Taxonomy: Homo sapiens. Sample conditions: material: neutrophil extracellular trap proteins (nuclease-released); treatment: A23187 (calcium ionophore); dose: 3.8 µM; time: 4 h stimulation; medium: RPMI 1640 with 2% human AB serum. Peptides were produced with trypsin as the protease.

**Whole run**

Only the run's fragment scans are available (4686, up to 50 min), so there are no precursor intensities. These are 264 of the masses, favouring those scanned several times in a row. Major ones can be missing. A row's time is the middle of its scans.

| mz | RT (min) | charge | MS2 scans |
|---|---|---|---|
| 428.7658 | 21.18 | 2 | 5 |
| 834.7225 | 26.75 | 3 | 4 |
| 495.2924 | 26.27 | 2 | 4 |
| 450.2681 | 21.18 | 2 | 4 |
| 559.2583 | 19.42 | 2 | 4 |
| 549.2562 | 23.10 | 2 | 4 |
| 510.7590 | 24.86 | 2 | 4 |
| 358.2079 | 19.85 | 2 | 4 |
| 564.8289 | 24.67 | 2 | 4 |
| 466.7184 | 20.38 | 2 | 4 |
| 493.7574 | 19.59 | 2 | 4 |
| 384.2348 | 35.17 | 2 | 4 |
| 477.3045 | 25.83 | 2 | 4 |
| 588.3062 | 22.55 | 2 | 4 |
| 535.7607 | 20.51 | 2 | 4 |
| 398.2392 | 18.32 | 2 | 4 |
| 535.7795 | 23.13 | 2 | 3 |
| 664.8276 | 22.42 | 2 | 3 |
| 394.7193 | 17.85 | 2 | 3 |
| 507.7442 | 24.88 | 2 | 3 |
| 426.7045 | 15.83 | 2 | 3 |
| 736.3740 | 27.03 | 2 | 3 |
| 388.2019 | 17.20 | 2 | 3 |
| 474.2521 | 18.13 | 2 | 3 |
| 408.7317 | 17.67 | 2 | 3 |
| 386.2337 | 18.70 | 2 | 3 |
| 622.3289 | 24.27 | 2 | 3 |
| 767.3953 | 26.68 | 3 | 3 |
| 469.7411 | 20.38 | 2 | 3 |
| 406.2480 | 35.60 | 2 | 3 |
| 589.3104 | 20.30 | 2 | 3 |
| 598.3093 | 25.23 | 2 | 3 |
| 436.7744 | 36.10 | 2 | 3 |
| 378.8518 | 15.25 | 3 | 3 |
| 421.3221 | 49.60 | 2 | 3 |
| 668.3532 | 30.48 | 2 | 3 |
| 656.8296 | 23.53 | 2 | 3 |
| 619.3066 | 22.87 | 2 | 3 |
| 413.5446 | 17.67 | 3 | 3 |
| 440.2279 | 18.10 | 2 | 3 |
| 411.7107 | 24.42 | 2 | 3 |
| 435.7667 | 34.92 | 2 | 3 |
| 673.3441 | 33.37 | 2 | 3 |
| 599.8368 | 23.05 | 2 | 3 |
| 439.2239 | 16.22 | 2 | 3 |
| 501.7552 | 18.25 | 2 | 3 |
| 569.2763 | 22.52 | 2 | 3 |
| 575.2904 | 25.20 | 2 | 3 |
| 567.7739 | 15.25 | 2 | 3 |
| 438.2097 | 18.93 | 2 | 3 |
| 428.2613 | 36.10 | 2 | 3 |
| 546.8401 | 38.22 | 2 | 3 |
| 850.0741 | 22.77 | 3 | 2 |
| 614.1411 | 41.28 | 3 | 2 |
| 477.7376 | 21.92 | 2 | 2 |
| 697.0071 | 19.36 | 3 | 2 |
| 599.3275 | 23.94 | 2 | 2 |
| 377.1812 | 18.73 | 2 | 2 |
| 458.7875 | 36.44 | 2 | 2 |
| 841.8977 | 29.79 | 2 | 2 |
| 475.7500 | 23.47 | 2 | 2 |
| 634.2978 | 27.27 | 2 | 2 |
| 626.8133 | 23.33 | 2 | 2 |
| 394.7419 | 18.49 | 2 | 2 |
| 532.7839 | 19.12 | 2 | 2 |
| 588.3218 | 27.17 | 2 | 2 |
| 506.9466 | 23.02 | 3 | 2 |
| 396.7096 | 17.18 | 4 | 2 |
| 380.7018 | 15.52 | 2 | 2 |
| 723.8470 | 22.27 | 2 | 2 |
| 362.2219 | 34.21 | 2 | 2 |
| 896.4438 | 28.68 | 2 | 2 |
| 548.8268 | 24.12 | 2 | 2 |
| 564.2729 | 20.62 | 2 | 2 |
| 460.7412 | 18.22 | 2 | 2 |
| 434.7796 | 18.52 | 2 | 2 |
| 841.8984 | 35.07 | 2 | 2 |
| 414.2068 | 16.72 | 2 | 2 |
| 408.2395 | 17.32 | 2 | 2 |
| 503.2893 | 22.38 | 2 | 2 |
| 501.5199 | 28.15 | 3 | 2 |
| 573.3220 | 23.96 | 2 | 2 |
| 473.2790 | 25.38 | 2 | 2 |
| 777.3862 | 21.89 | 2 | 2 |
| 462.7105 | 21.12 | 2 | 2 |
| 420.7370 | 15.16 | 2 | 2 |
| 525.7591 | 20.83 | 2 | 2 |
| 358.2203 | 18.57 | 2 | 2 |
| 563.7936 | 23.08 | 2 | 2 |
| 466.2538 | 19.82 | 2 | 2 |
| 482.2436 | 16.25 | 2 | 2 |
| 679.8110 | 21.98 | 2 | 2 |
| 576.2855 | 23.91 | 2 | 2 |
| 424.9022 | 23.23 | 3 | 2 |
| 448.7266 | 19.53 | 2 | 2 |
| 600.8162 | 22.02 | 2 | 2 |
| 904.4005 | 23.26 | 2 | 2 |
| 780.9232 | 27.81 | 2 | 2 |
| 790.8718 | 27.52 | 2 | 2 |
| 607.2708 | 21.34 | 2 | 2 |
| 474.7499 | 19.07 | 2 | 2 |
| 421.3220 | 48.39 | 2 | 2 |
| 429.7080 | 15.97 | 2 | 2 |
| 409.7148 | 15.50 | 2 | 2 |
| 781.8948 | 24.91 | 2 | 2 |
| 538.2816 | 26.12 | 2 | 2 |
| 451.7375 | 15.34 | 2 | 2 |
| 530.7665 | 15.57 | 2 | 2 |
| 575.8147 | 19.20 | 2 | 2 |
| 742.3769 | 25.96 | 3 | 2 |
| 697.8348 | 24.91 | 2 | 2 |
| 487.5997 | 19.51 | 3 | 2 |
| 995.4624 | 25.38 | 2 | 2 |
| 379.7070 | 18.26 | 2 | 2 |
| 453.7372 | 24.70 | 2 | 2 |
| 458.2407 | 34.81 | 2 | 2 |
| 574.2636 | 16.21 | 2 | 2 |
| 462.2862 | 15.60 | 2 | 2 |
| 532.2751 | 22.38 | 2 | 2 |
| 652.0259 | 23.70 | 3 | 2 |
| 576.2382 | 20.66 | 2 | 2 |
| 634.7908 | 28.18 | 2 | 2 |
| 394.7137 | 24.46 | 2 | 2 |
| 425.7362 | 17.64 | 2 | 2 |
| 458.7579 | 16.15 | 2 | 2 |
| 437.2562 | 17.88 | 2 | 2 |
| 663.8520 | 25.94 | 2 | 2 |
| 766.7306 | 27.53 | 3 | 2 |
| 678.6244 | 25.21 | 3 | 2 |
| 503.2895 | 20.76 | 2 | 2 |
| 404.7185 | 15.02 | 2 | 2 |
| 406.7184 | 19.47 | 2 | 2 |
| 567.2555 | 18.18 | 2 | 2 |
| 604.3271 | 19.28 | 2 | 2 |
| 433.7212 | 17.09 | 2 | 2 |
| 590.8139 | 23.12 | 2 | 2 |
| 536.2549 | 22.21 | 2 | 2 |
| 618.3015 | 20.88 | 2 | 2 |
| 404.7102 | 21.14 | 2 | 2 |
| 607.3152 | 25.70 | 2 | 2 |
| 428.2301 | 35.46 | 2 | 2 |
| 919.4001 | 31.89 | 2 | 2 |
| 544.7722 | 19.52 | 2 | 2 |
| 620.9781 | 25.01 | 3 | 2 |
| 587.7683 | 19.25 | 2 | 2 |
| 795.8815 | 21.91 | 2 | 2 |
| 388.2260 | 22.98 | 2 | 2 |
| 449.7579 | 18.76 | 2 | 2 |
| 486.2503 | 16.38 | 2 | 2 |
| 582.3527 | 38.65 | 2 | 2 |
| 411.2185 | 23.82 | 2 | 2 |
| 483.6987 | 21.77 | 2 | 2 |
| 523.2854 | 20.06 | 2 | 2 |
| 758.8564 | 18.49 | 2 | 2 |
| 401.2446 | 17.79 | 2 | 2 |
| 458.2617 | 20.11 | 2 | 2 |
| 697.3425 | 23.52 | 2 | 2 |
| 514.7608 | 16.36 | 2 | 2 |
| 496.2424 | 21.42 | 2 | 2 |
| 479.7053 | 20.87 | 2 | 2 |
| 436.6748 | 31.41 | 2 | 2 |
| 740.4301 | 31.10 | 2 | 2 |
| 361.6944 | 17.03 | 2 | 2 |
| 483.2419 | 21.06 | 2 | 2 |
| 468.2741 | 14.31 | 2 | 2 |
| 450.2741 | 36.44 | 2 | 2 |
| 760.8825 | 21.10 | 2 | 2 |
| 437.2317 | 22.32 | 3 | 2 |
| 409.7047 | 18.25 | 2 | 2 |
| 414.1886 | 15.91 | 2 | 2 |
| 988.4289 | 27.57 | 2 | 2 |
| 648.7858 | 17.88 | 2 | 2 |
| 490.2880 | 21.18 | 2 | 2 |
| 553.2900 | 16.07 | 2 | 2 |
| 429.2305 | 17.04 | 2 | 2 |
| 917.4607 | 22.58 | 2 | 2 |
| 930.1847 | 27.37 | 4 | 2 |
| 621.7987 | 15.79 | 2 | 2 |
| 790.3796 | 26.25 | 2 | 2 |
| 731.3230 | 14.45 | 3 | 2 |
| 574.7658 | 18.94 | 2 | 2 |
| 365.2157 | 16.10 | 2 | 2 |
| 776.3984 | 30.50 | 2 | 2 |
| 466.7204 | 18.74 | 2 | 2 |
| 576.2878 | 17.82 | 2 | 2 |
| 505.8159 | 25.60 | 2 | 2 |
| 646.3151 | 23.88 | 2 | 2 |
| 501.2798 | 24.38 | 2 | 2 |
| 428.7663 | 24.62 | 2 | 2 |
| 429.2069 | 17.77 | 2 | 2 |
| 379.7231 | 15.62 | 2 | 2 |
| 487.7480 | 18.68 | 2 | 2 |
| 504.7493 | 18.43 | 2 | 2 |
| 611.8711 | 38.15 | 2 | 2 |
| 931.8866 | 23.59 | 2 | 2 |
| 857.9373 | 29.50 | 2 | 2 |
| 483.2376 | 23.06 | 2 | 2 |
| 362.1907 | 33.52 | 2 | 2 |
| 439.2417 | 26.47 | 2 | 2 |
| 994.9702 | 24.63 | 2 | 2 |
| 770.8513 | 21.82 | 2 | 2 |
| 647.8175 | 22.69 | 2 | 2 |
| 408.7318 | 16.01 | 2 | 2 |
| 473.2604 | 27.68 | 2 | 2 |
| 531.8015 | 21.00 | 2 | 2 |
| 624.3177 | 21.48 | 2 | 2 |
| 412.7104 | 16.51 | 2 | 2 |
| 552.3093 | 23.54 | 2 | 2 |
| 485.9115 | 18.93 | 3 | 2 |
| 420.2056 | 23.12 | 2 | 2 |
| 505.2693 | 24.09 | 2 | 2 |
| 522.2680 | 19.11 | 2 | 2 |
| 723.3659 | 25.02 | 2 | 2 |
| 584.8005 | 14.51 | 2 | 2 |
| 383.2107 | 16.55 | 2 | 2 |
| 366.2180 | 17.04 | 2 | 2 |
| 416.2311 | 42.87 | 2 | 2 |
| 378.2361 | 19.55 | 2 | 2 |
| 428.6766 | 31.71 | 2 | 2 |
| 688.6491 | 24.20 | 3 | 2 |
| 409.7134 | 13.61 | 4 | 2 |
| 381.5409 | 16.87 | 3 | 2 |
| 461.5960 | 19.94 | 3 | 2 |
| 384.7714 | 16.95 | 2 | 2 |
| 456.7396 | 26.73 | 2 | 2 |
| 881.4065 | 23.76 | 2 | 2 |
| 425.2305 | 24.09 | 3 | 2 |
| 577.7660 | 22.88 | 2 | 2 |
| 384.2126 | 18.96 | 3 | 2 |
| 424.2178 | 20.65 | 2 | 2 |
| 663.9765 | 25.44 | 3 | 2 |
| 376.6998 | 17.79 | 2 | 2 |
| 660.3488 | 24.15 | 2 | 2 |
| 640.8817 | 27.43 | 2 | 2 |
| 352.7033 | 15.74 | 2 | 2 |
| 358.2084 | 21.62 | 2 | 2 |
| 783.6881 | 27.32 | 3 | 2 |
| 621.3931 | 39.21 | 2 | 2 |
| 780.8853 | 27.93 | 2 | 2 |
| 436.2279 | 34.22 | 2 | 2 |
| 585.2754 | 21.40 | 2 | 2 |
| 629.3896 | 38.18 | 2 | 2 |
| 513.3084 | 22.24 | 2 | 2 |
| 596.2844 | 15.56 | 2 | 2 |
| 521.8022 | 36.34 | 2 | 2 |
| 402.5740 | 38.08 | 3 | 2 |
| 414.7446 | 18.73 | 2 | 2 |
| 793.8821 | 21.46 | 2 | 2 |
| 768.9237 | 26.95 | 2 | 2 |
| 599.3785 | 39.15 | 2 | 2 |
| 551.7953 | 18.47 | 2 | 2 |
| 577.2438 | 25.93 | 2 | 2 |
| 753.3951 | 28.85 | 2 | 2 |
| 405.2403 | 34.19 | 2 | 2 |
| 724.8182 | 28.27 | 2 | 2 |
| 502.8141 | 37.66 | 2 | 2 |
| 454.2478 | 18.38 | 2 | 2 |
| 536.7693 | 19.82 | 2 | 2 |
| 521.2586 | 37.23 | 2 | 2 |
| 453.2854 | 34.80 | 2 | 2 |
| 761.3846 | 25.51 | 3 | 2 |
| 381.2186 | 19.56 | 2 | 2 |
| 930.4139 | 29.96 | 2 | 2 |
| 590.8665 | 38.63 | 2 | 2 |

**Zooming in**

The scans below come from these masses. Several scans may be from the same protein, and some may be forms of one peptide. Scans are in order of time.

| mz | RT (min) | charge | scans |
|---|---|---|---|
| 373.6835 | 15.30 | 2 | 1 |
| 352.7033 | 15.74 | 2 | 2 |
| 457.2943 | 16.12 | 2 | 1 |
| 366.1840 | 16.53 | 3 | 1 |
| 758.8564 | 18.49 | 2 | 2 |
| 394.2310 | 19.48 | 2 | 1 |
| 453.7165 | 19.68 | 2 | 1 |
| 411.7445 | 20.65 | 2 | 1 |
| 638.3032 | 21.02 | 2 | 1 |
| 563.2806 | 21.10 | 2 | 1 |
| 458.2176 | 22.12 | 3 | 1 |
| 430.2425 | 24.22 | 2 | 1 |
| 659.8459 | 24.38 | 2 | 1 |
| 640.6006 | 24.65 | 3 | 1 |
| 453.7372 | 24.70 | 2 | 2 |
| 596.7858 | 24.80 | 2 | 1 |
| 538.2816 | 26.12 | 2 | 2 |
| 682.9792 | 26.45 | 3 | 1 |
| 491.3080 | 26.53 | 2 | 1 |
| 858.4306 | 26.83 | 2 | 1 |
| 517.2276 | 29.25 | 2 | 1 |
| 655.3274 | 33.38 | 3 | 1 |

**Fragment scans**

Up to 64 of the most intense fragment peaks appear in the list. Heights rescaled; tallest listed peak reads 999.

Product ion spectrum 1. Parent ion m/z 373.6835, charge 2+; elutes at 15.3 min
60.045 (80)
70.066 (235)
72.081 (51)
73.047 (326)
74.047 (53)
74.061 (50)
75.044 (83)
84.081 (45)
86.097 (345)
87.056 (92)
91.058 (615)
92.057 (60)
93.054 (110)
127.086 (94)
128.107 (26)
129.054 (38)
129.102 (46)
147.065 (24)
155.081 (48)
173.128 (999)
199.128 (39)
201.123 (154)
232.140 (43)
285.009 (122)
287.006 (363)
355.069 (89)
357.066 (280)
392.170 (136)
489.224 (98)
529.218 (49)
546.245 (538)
Best candidate: SLGPC(+57.02)GR (high, 98%)
Source protein: Azurocidin (AZU1, P20160)
Assigned peaks:
60.045 (80) a1+
70.066 (235) imm(P)
72.081 (51) ?
73.047 (326) ?
74.047 (53) ?
74.061 (50) ?
75.044 (83) ?
84.081 (45) ?
86.097 (345) imm(L/I)
87.056 (92) ?
91.058 (615) ?
92.057 (60) ?
93.054 (110) ?
127.086 (94) int. GP-CO
128.107 (26) ?
129.054 (38) ?
129.102 (46) ?
147.065 (24) ?
155.081 (48) int. GP
173.128 (999) a2+
199.128 (39) ?
201.123 (154) b2+
232.140 (43) y2+
285.009 (122) ?
287.006 (363) ?
355.069 (89) ?
357.066 (280) ?
392.170 (136) y3+
489.224 (98) y4+
529.218 (49) y5-NH3+
546.245 (538) y5+

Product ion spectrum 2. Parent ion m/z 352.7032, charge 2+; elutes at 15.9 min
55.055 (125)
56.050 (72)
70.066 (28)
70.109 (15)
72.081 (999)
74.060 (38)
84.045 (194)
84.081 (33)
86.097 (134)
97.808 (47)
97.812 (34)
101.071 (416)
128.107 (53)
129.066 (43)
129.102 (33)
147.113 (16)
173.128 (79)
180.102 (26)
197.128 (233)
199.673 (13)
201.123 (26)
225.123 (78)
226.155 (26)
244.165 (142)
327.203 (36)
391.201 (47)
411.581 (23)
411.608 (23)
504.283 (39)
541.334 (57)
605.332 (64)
Best candidate: no confident match

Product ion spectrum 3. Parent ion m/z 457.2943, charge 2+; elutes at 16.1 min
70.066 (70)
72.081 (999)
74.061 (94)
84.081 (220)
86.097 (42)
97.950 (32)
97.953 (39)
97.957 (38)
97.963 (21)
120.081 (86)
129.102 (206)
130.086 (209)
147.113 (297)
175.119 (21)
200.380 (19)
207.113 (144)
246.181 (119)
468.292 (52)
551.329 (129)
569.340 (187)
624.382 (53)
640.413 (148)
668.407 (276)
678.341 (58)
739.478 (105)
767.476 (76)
Best candidate: (+57.02)-KGPKVTVK (very low, 25%) or KGPK(+57.02)VTVK (very low, 10%)
Localization is not certain.
Source protein: Peptidyl-prolyl cis-trans isomerase B (PPIB, P23284), if the peptide is right
Assigned peaks under the best match:
70.066 (70) imm(P)
72.081 (999) imm(V)
74.061 (94) imm(T)
84.081 (220) imm(K-NH3)
86.097 (42) ?
97.950 (32) ?
97.953 (39) ?
97.957 (38) ?
97.963 (21) ?
120.081 (86) ?
129.102 (206) y1-H2O+
130.086 (209) y1-NH3+
147.113 (297) y1+
175.119 (21) ?
200.380 (19) ?
207.113 (144) ?
246.181 (119) y2+
468.292 (52) b4+
551.329 (129) ?
569.340 (187) ?
624.382 (53) ?
640.413 (148) a6+
668.407 (276) b6+
678.341 (58) ?
739.478 (105) a7+
767.476 (76) b7+

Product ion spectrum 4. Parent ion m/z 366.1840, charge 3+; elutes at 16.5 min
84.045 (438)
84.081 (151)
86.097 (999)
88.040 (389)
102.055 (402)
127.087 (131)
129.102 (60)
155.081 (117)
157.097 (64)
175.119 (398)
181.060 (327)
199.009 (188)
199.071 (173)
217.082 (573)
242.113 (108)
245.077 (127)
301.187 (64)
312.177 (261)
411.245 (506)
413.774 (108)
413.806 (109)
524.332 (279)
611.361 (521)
Best candidate: DESGPSIVHR (high, 99%)
Source protein: Actin, cytoplasmic 2 (ACTG1, P63261) (or a close relative)
Assigned peaks:
84.045 (438) imm(E-H2O)
84.081 (151) ?
86.097 (999) imm(L/I)
88.040 (389) a1+
102.055 (402) imm(E)
127.087 (131) int. GP-CO
129.102 (60) ?
155.081 (117) int. GP
157.097 (64) ?
175.119 (398) y1+
181.060 (327) ?
199.009 (188) ?
199.071 (173) ?
217.082 (573) a2+
242.113 (108) int. SGP
245.077 (127) b2+
301.187 (64) ?
312.177 (261) y2+
411.245 (506) y3+
413.774 (108) ?
413.806 (109) ?
524.332 (279) y4+
611.361 (521) y5+

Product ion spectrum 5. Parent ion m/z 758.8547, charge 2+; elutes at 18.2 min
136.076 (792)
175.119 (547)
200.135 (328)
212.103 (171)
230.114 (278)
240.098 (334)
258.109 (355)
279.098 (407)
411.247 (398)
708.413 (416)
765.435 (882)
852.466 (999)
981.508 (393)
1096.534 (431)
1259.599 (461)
Best candidate: QEYDESGPSIVHR (high, 99%)
Source protein: Actin, cytoplasmic 2 (ACTG1, P63261) (or a close relative)
Assigned peaks:
136.076 (792) imm(Y)
175.119 (547) y1+
200.135 (328) ?
212.103 (171) ?
230.114 (278) a2+
240.098 (334) b2-H2O+
258.109 (355) b2+
279.098 (407) int. YD
411.247 (398) y3+
708.413 (416) y6+
765.435 (882) y7+
852.466 (999) y8+
981.508 (393) y9+
1096.534 (431) y10+
1259.599 (461) y11+

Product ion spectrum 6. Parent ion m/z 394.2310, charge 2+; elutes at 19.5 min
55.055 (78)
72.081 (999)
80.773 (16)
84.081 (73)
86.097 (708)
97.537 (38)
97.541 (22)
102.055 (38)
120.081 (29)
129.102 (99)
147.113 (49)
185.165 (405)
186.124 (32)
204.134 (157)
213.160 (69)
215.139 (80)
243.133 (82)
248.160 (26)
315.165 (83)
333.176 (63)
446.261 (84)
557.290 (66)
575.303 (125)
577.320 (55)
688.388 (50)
Best candidate: VLELEGK (high, 99%)
Source protein: Adenylyl cyclase-associated protein 1 (CAP1, Q01518) (or a close relative)
Assigned peaks:
55.055 (78) ?
72.081 (999) imm(V)
80.773 (16) ?
84.081 (73) imm(K-NH3)
86.097 (708) imm(L/I)
97.537 (38) ?
97.541 (22) ?
102.055 (38) imm(E)
120.081 (29) ?
129.102 (99) y1-H2O+
147.113 (49) y1+
185.165 (405) a2+
186.124 (32) y2-H2O+
204.134 (157) y2+
213.160 (69) b2+
215.139 (80) int. LE-CO
243.133 (82) int. LE
248.160 (26) ?
315.165 (83) y3-H2O+
333.176 (63) y3+
446.261 (84) y4+
557.290 (66) y5-H2O+
575.303 (125) y5+
577.320 (55) ?
688.388 (50) y6+

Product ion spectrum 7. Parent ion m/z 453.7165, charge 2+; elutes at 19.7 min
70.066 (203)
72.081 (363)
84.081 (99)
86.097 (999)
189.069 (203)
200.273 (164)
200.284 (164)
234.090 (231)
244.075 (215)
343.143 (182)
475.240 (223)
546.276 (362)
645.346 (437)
Best candidate: C(+57.02)TVAGWGR (fairly high, 90%)
Source protein: Cathepsin G (CTSG, P08311)
Assigned peaks:
70.066 (203) ?
72.081 (363) imm(V)
84.081 (99) ?
86.097 (999) ?
189.069 (203) ?
200.273 (164) ?
200.284 (164) ?
234.090 (231) a2+
244.075 (215) b2-H2O+
343.143 (182) b3-H2O+
475.240 (223) y4+
546.276 (362) y5+
645.346 (437) y6+

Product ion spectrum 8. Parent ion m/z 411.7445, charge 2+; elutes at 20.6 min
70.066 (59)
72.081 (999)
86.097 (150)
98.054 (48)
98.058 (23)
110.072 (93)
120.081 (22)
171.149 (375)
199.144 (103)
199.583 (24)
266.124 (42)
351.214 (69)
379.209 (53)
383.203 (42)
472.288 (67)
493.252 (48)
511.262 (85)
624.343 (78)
Best candidate: VVLGAHNL (low, 55%)
Source protein: Neutrophil elastase (ELANE, P08246), if the peptide is right
Assigned peaks:
70.066 (59) ?
72.081 (999) imm(V)
86.097 (150) imm(L/I)
98.054 (48) ?
98.058 (23) ?
110.072 (93) imm(H)
120.081 (22) ?
171.149 (375) a2+
199.144 (103) b2+
199.583 (24) ?
266.124 (42) int. GAH
351.214 (69) ?
379.209 (53) int. LGAH
383.203 (42) y3+
472.288 (67) ?
493.252 (48) ?
511.262 (85) y5+
624.343 (78) y6+

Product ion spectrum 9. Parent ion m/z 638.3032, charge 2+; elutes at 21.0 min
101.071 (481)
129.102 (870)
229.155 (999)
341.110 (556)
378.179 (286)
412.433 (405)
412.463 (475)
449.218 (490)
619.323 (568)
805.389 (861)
Best candidate: QDNIADAVAC(+57.02)AK (fairly high, 90%)
Source protein: Lysozyme C (LYZ, P61626)
Assigned peaks:
101.071 (481) a1+
129.102 (870) y1-H2O+
229.155 (999) ?
341.110 (556) b3-NH3+
378.179 (286) y3+
412.433 (405) ?
412.463 (475) ?
449.218 (490) y4+
619.323 (568) y6+
805.389 (861) y8+

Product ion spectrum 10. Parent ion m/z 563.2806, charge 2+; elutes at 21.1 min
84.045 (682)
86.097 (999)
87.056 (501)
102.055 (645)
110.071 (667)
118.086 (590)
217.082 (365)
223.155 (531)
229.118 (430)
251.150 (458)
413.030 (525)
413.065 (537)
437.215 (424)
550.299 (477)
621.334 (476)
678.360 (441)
Best candidate: HIADLAGNSEV (high, 99%)
Source protein: Alpha-enolase (ENO1, P06733)
Assigned peaks:
84.045 (682) imm(E-H2O)
86.097 (999) imm(L/I)
87.056 (501) imm(N)
102.055 (645) imm(E)
110.071 (667) imm(H)
118.086 (590) y1+
217.082 (365) int. SE
223.155 (531) a2+
229.118 (430) y2-H2O+
251.150 (458) b2+
413.030 (525) ?
413.065 (537) ?
437.215 (424) b4+
550.299 (477) b5+
621.334 (476) b6+
678.360 (441) b7+

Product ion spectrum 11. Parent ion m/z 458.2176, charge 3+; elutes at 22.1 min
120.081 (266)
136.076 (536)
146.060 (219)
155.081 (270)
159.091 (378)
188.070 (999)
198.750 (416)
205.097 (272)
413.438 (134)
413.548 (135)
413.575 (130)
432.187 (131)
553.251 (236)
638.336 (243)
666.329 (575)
Best candidate: SRDHGLPGYNAW (fairly high, 90%)
Source protein: Myeloperoxidase (MPO, P05164) (or a close relative)
Assigned peaks:
120.081 (266) ?
136.076 (536) imm(Y)
146.060 (219) ?
155.081 (270) int. PG
159.091 (378) imm(W)
188.070 (999) ?
198.750 (416) ?
205.097 (272) y1+
413.438 (134) ?
413.548 (135) ?
413.575 (130) ?
432.187 (131) int. PGYN
553.251 (236) b5+
638.336 (243) a6+
666.329 (575) b6+

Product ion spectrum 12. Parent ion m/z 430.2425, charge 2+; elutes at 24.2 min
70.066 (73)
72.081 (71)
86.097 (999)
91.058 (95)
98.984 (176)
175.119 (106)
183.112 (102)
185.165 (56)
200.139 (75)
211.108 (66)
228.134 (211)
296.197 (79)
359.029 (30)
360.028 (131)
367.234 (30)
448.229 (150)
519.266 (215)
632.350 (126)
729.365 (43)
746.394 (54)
Best candidate: LNLASWR (low, 50%) or LNLSAWR (low, 45%)
The fragments do not clearly separate these candidates.
Source protein: Myeloperoxidase (MPO, P05164), if the peptide is right
Assigned peaks under the best match:
70.066 (73) ?
72.081 (71) ?
86.097 (999) imm(L/I)
91.058 (95) ?
98.984 (176) ?
175.119 (106) y1+
183.112 (102) ?
185.165 (56) ?
200.139 (75) a2+
211.108 (66) b2-NH3+
228.134 (211) b2+
296.197 (79) ?
359.029 (30) ?
360.028 (131) ?
367.234 (30) ?
448.229 (150) y3+
519.266 (215) y4+
632.350 (126) y5+
729.365 (43) y6-NH3+
746.394 (54) y6+

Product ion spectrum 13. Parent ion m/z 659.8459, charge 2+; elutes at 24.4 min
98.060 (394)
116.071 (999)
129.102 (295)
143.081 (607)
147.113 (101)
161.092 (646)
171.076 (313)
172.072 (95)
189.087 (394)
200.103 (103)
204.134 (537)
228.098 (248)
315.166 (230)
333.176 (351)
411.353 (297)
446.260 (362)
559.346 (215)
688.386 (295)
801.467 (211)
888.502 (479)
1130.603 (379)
Best candidate: STGGGASLELLEGK (high, 99%)
Source protein: Phosphoglycerate kinase 1 (PGK1, P00558) (or a close relative)
Assigned peaks:
98.060 (394) ?
116.071 (999) ?
129.102 (295) y1-H2O+
143.081 (607) ?
147.113 (101) y1+
161.092 (646) a2+
171.076 (313) b2-H2O+
172.072 (95) int. GGG
189.087 (394) b2+
200.103 (103) ?
204.134 (537) y2+
228.098 (248) b3-H2O+
315.166 (230) y3-H2O+
333.176 (351) y3+
411.353 (297) ?
446.260 (362) y4+
559.346 (215) y5+
688.386 (295) y6+
801.467 (211) y7+
888.502 (479) y8+
1130.603 (379) y12+

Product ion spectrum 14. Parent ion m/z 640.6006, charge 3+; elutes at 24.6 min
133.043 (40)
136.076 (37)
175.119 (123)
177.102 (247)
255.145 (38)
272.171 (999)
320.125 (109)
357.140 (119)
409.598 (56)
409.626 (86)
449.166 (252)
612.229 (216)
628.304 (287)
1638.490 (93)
Best candidate: (+57.02)-FDEYFSQSC(+57.02)APGSDPR (low, 40%)
Source protein: Lactotransferrin (LTF, P02788), if the peptide is right
Assigned peaks:
133.043 (40) imm(C(cam))
136.076 (37) imm(Y)
175.119 (123) y1+
177.102 (247) a1+
255.145 (38) y2-NH3+
272.171 (999) y2+
320.125 (109) b2+
357.140 (119) int. PGSD
409.598 (56) ?
409.626 (86) ?
449.166 (252) b3+
612.229 (216) b4+
628.304 (287) y6+
1638.490 (93) ?

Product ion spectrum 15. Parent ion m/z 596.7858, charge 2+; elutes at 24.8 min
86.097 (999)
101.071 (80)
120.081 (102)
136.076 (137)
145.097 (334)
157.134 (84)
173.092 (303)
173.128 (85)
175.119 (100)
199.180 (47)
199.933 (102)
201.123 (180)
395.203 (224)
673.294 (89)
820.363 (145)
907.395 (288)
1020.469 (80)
Best candidate: TALSFYDGYR (high, 99%)
Source protein: 6-phosphogluconate dehydrogenase, decarboxylating (PGD, P52209)
Assigned peaks:
86.097 (999) imm(L/I)
101.071 (80) ?
120.081 (102) imm(F)
136.076 (137) imm(Y)
145.097 (334) a2+
157.134 (84) ?
173.092 (303) b2+
173.128 (85) int. LS-CO
175.119 (100) y1+
199.180 (47) ?
199.933 (102) ?
201.123 (180) int. LS
395.203 (224) y3+
673.294 (89) y5+
820.363 (145) y6+
907.395 (288) y7+
1020.469 (80) y8+

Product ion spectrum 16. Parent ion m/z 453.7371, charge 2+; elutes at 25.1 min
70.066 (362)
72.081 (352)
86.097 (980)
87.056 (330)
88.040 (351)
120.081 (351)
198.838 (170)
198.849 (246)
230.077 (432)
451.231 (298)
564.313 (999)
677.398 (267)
Best candidate: NDLIEFR (fairly high, 95%)
Source protein: Dynein axonemal heavy chain 5 (DNAH5, Q8TE73)
Assigned peaks:
70.066 (362) ?
72.081 (352) ?
86.097 (980) imm(L/I)
87.056 (330) a1+
88.040 (351) imm(D)
120.081 (351) imm(F)
198.838 (170) ?
198.849 (246) ?
230.077 (432) b2+
451.231 (298) y3+
564.313 (999) y4+
677.398 (267) y5+

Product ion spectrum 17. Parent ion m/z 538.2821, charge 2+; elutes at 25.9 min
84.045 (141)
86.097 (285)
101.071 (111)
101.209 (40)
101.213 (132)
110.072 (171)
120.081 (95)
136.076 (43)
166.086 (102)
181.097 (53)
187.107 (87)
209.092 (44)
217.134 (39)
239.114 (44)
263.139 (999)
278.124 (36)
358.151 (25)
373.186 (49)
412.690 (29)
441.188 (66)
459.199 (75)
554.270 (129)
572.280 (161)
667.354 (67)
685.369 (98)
Best candidate: YGHTLIQPF (high, 99%)
Source protein: Myeloperoxidase (MPO, P05164)
Assigned peaks:
84.045 (141) imm(Q-NH3)
86.097 (285) imm(L/I)
101.071 (111) imm(Q)
101.209 (40) ?
101.213 (132) ?
110.072 (171) imm(H)
120.081 (95) imm(F)
136.076 (43) imm(Y)
166.086 (102) y1+
181.097 (53) ?
187.107 (87) ?
209.092 (44) ?
217.134 (39) ?
239.114 (44) int. HT
263.139 (999) y2+
278.124 (36) ?
358.151 (25) b3+
373.186 (49) y3-H2O+
412.690 (29) ?
441.188 (66) b4-H2O+
459.199 (75) b4+
554.270 (129) b5-H2O+
572.280 (161) b5+
667.354 (67) b6-H2O+
685.369 (98) b6+

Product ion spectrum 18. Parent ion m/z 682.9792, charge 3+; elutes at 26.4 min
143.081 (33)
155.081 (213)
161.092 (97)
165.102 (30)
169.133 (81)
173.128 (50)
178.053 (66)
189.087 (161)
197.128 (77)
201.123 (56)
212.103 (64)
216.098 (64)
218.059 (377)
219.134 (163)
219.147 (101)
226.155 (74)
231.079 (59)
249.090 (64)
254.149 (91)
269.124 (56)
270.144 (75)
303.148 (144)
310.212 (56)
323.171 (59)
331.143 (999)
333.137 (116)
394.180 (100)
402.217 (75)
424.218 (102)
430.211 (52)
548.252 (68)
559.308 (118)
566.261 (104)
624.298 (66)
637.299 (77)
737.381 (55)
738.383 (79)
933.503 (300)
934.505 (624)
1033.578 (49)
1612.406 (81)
Best candidate: FVM(+15.99)TAASC(+57.02)FQSQNPGVSTV (fairly high, 90%)
Source protein: Azurocidin (AZU1, P20160)
Assigned peaks:
143.081 (33) ?
155.081 (213) ?
161.092 (97) ?
165.102 (30) ?
169.133 (81) ?
173.128 (50) ?
178.053 (66) ?
189.087 (161) ?
197.128 (77) ?
201.123 (56) y2-H2O+
212.103 (64) ?
216.098 (64) ?
218.059 (377) ?
219.134 (163) y2+
219.147 (101) a2+
226.155 (74) ?
231.079 (59) ?
249.090 (64) ?
254.149 (91) ?
269.124 (56) ?
270.144 (75) ?
303.148 (144) ?
310.212 (56) ?
323.171 (59) ?
331.143 (999) ?
333.137 (116) ?
394.180 (100) b3+
402.217 (75) ?
424.218 (102) ?
430.211 (52) ?
548.252 (68) b5-H2O+
559.308 (118) y6+
566.261 (104) b5+
624.298 (66) ?
637.299 (77) b6+
737.381 (55) ?
738.383 (79) ?
933.503 (300) ?
934.505 (624) ?
1033.578 (49) ?
1612.406 (81) ?

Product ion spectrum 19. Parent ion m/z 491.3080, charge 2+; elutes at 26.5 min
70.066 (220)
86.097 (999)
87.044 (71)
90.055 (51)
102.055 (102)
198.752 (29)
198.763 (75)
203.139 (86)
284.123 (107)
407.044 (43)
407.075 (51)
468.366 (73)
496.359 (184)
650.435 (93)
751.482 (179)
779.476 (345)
Best candidate: no peptide assigned

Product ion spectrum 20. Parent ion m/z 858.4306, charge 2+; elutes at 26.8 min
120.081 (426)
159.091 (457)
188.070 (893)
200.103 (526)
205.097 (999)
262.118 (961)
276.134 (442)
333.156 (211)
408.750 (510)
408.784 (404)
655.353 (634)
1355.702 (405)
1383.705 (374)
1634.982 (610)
Best candidate: AQEGLRPGTLC(+57.02)TVAGW (fairly high, 90%)
Source protein: Cathepsin G (CTSG, P08311)
Assigned peaks:
120.081 (426) ?
159.091 (457) imm(W)
188.070 (893) ?
200.103 (526) b2+
205.097 (999) y1+
262.118 (961) y2+
276.134 (442) ?
333.156 (211) y3+
408.750 (510) ?
408.784 (404) ?
655.353 (634) b6+
1355.702 (405) a13+
1383.705 (374) b13+
1634.982 (610) ?

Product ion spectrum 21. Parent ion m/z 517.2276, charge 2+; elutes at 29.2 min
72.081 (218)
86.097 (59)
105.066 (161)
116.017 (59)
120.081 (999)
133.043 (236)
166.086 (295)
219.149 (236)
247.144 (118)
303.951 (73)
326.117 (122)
Best candidate: FVMTAASC(+57.02)F (medium, 65%)
Source protein: Azurocidin (AZU1, P20160), if the peptide is right
Assigned peaks:
72.081 (218) imm(V)
86.097 (59) ?
105.066 (161) ?
116.017 (59) ?
120.081 (999) imm(F)
133.043 (236) imm(C(cam))
166.086 (295) y1+
219.149 (236) a2+
247.144 (118) b2+
303.951 (73) ?
326.117 (122) y2+

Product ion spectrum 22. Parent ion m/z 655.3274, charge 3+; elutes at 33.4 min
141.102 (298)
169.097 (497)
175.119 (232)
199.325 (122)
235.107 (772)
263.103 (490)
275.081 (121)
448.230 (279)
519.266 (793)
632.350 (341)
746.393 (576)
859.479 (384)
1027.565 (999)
Best candidate: DFVNC(+57.02)STLPALNLASWR (high, 99%)
Source protein: Myeloperoxidase (MPO, P05164)
Assigned peaks:
141.102 (298) int. PA-CO
169.097 (497) int. PA
175.119 (232) y1+
199.325 (122) ?
235.107 (772) a2+
263.103 (490) b2+
275.081 (121) int. NC(+57.02)
448.230 (279) y3+
519.266 (793) y4+
632.350 (341) y5+
746.393 (576) y6+
859.479 (384) y7+
1027.565 (999) y9+

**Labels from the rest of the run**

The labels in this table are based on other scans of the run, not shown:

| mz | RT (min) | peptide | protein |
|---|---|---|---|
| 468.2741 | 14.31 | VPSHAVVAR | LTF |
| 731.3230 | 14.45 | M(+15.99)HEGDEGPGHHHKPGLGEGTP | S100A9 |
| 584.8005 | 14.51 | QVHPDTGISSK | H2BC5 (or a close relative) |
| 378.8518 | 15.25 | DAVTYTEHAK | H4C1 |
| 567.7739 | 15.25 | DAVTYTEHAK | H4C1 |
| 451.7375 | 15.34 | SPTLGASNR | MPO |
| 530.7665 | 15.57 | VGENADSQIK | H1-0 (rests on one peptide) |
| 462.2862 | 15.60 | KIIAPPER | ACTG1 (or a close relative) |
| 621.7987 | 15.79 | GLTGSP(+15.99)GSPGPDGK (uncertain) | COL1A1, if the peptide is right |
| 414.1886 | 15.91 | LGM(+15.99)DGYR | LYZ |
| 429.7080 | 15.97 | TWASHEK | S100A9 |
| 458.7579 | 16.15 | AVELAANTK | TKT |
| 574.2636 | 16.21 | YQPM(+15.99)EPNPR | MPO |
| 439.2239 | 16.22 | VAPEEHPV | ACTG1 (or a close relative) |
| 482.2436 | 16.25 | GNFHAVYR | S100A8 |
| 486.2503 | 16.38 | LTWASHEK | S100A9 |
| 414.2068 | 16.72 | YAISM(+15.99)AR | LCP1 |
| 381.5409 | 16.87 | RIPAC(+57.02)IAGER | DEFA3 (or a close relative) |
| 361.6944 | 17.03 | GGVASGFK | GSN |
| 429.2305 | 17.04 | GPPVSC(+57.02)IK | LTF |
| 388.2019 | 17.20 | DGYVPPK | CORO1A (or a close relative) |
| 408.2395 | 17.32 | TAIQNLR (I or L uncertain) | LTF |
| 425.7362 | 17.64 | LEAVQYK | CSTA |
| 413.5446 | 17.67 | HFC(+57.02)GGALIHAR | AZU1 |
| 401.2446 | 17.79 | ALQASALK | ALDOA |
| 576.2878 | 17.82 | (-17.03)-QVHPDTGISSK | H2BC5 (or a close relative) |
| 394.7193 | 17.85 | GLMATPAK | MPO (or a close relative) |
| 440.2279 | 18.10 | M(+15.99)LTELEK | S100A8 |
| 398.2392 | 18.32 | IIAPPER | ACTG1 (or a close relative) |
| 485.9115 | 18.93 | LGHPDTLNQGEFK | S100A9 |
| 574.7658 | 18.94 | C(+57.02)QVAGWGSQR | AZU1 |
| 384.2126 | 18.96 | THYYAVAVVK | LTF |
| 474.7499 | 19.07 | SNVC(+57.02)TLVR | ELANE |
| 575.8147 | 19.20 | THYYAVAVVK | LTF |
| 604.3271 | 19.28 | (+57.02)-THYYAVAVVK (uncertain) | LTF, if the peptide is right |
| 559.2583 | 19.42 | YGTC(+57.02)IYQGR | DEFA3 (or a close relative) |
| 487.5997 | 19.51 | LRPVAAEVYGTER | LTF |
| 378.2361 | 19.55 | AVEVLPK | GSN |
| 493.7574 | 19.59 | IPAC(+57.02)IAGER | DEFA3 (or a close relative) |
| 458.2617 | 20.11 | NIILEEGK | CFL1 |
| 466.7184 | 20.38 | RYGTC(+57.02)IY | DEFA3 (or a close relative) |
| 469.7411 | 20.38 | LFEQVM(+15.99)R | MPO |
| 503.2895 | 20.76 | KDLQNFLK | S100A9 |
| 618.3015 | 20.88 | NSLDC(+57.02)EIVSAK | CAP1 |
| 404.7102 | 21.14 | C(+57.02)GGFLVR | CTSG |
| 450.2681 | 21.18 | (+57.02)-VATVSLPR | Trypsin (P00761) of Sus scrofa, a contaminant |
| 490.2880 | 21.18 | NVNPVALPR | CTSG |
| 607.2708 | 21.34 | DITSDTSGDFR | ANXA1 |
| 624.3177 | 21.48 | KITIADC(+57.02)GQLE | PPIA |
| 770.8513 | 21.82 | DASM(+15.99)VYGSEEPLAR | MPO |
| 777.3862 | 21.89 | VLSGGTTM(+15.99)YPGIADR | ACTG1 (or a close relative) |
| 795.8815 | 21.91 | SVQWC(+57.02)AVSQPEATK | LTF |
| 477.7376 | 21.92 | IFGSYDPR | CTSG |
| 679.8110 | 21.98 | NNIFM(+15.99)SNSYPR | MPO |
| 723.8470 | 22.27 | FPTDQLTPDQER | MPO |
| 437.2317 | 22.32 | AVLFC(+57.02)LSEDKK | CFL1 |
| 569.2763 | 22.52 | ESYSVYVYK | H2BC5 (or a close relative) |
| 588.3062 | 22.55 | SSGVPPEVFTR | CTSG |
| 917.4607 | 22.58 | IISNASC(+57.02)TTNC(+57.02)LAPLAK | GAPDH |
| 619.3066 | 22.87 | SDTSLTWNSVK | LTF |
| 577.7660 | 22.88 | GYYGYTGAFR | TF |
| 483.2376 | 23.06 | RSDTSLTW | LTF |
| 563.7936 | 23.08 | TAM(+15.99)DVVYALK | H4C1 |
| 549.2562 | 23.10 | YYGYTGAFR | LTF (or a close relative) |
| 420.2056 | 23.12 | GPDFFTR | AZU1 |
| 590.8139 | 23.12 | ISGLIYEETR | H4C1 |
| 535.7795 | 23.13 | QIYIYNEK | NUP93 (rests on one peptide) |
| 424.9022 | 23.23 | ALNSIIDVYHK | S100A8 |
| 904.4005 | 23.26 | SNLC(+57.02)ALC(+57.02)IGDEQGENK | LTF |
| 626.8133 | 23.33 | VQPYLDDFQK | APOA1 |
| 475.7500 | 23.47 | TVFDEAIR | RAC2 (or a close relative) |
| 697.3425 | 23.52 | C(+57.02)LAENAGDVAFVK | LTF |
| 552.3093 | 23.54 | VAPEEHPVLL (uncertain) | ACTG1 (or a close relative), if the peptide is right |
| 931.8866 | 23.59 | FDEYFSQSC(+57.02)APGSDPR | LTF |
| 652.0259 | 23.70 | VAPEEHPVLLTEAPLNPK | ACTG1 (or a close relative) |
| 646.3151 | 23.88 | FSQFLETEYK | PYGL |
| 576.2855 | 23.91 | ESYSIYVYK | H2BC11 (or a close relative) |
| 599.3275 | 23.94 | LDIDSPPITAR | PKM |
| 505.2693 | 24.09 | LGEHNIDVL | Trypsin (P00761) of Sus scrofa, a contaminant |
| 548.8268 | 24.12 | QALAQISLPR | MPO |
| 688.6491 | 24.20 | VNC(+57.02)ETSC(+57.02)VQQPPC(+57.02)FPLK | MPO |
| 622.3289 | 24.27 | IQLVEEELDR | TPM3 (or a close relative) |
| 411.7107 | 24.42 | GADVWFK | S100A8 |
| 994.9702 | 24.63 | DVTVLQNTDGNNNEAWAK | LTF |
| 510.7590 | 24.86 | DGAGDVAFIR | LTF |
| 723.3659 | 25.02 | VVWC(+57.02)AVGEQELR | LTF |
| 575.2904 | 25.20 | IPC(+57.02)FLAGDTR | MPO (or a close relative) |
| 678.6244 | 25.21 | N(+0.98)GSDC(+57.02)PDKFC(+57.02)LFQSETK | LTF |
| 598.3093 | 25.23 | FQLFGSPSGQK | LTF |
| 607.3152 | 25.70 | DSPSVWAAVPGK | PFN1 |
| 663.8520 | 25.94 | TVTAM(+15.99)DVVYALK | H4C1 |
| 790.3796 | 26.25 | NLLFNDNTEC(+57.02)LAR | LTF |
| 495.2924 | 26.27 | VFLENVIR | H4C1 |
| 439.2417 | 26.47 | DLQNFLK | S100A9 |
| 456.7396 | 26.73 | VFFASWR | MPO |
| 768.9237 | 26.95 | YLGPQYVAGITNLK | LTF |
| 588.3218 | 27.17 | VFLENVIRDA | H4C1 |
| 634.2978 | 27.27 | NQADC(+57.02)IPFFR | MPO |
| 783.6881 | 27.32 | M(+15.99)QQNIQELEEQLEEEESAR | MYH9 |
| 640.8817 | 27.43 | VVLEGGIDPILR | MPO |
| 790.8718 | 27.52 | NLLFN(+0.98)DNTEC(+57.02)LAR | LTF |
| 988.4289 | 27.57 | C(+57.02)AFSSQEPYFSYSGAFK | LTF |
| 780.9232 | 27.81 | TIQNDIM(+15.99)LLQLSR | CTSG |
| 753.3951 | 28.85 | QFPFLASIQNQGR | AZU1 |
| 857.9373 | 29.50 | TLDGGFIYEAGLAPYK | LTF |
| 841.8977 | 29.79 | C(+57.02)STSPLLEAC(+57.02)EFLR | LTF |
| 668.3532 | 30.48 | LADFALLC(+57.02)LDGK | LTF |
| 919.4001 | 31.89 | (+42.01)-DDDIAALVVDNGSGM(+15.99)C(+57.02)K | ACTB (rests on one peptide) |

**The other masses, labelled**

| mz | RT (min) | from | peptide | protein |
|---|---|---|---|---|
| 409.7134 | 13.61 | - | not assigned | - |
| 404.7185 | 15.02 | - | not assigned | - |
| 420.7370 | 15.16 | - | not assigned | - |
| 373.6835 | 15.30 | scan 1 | SLGPC(+57.02)GR | AZU1 |
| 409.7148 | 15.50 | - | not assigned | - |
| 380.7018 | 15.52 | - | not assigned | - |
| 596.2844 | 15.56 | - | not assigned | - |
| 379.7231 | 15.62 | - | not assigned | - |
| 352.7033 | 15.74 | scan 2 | not assigned | - |
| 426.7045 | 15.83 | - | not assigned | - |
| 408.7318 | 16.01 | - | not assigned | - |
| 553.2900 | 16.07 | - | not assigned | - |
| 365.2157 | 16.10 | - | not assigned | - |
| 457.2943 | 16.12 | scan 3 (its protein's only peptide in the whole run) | (+57.02)-KGPKVTVK (only a guess) | PPIB, if the peptide is right (rests on one peptide) |
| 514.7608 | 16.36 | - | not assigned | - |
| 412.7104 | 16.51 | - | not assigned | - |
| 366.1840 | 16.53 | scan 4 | DESGPSIVHR | ACTG1 (or a close relative) |
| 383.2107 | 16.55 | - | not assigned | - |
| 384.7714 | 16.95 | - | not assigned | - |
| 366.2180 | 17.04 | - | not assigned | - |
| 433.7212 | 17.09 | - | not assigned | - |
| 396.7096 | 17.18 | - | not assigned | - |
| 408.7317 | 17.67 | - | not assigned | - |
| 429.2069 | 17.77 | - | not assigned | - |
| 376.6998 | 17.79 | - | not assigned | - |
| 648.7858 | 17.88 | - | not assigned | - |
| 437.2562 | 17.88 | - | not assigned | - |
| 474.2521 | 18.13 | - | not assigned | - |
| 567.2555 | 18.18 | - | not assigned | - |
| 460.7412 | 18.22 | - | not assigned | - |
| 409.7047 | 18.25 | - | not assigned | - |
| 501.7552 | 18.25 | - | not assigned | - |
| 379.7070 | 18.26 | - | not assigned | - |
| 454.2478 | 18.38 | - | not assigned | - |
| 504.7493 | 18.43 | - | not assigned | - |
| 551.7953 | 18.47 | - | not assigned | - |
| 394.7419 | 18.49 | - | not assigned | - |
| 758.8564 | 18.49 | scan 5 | QEYDESGPSIVHR | ACTG1 (or a close relative) |
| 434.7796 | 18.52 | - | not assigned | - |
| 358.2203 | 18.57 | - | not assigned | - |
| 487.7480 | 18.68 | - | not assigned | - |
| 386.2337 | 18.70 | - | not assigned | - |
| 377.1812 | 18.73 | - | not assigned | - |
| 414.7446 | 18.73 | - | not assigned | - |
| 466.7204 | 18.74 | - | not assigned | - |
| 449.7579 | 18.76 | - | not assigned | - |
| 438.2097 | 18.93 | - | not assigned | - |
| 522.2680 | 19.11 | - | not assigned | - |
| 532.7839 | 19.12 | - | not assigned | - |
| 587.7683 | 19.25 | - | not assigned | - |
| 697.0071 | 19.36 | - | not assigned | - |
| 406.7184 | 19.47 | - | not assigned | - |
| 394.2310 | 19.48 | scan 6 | VLELEGK | CAP1 (or a close relative) |
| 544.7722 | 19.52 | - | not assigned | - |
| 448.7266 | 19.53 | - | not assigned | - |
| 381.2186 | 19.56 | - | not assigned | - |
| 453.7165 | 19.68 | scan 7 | C(+57.02)TVAGWGR | CTSG |
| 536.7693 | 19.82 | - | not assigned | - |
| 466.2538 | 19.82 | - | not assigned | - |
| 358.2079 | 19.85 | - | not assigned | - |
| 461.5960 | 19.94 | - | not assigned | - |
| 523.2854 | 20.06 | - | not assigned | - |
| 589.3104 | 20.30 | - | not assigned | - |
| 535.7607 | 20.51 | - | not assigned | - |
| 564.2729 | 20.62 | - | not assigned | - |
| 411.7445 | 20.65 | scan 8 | VVLGAHNL (uncertain) | ELANE, if the peptide is right |
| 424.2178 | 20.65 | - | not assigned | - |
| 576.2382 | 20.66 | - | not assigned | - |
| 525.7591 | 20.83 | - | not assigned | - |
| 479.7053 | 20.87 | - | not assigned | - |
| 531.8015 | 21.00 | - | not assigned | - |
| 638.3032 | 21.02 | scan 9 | QDNIADAVAC(+57.02)AK | LYZ |
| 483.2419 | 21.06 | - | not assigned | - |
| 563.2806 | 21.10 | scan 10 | HIADLAGNSEV | ENO1 |
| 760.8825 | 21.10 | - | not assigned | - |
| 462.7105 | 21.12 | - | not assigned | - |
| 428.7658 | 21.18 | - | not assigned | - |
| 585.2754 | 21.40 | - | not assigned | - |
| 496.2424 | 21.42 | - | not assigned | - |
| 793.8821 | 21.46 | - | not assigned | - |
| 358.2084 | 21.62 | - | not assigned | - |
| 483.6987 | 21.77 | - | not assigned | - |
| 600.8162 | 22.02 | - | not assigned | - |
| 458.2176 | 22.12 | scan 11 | SRDHGLPGYNAW | MPO (or a close relative) |
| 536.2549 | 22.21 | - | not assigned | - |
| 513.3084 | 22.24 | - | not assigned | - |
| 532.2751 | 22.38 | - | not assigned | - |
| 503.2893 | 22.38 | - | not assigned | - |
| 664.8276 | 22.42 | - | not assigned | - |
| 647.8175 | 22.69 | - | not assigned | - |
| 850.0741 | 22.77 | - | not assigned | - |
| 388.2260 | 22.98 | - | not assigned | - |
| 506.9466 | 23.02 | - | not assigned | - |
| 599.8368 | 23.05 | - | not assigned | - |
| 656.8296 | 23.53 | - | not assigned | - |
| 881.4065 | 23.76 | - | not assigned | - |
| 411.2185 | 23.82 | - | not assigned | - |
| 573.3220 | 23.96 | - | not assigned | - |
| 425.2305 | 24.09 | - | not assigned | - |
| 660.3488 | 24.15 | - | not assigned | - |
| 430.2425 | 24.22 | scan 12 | LNLASWR (uncertain) | MPO, if the peptide is right |
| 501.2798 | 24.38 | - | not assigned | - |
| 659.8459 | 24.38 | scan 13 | STGGGASLELLEGK | PGK1 (or a close relative) |
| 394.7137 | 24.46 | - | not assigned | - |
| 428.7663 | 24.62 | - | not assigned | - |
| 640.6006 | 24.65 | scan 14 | (+57.02)-FDEYFSQSC(+57.02)APGSDPR (only a guess) | LTF, if the peptide is right |
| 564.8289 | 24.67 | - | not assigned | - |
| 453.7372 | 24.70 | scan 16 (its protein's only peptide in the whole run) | NDLIEFR | DNAH5 (rests on one peptide) |
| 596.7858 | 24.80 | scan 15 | TALSFYDGYR | PGD |
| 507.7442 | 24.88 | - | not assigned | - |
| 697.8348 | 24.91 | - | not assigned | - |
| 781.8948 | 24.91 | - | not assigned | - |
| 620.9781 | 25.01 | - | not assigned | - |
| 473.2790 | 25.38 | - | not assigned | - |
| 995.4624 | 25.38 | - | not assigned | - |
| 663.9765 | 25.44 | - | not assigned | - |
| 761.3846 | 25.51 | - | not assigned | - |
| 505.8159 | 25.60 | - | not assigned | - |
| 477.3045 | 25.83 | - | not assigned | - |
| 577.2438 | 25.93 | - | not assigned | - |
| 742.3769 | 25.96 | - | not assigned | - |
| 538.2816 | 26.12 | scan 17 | YGHTLIQPF | MPO |
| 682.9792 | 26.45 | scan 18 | FVM(+15.99)TAASC(+57.02)FQSQNPGVSTV | AZU1 |
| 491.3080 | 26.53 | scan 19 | not assigned | - |
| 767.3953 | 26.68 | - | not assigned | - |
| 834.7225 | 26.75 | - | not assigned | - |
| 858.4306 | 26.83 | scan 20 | AQEGLRPGTLC(+57.02)TVAGW | CTSG |
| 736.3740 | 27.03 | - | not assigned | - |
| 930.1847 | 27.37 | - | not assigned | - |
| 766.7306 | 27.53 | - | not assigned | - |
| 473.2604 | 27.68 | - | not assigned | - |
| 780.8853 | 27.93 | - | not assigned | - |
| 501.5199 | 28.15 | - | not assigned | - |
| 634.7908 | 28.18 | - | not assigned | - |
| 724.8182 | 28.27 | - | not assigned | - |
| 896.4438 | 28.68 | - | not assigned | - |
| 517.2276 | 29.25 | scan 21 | FVMTAASC(+57.02)F (uncertain) | AZU1, if the peptide is right |
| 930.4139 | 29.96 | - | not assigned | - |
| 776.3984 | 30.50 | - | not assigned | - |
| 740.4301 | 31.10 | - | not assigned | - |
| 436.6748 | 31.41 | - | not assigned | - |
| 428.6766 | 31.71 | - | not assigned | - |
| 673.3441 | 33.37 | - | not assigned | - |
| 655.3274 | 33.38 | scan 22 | DFVNC(+57.02)STLPALNLASWR | MPO |
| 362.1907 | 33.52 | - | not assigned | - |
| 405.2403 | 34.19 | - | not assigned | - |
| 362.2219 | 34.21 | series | probably a PEG-type polymer or detergent, one of a series with steps of C2H4O | - |
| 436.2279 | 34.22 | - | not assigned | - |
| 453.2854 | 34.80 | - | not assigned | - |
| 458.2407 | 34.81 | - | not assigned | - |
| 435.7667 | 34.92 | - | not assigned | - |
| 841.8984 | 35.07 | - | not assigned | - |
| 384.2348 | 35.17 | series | probably a PEG-type polymer or detergent, one of a series with steps of C2H4O | - |
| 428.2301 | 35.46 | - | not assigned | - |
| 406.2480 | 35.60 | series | probably a PEG-type polymer or detergent, one of a series with steps of C2H4O | - |
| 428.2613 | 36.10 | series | probably a PEG-type polymer or detergent, one of a series with steps of C2H4O | - |
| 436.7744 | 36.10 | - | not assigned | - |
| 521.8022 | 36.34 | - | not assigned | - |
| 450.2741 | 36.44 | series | probably a PEG-type polymer or detergent, one of a series with steps of C2H4O | - |
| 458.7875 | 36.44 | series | probably a PEG-type polymer or detergent, one of a series with steps of C2H4O | - |
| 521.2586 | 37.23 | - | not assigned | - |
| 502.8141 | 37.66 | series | probably a PEG-type polymer or detergent, one of a series with steps of C2H4O | - |
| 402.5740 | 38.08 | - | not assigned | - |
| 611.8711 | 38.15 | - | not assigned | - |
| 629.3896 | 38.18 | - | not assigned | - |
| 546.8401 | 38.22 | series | probably a PEG-type polymer or detergent, one of a series with steps of C2H4O | - |
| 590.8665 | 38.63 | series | probably a PEG-type polymer or detergent, one of a series with steps of C2H4O | - |
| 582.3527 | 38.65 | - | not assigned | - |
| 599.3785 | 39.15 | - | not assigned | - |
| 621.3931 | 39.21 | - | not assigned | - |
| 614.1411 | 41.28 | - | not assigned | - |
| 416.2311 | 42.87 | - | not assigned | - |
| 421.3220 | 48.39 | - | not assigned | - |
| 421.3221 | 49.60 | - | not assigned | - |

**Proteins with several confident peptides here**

- Scans 1 and 18: 2 peptides of Azurocidin (AZU1, P20160). These scans cover residues 61-79 and 218-224 of its 251 residues. Scan 21 may belong here too.
- Scans 4 and 5: 2 peptides of Actin, cytoplasmic 2 (ACTG1, P63261). These scans cover residues 360-372 of its 375 residues. Each could also come from a close relative.
- Scans 7 and 20: 2 peptides of Cathepsin G (CTSG, P08311). These scans cover residues 132-149 of its 255 residues.
- Scans 11, 17 and 22: 3 peptides of Myeloperoxidase (MPO, P05164). These scans cover residues 500-508, 591-602 and 726-742 of its 745 residues. 1 of the peptides could also come from a close relative. Scan 12 may belong here too.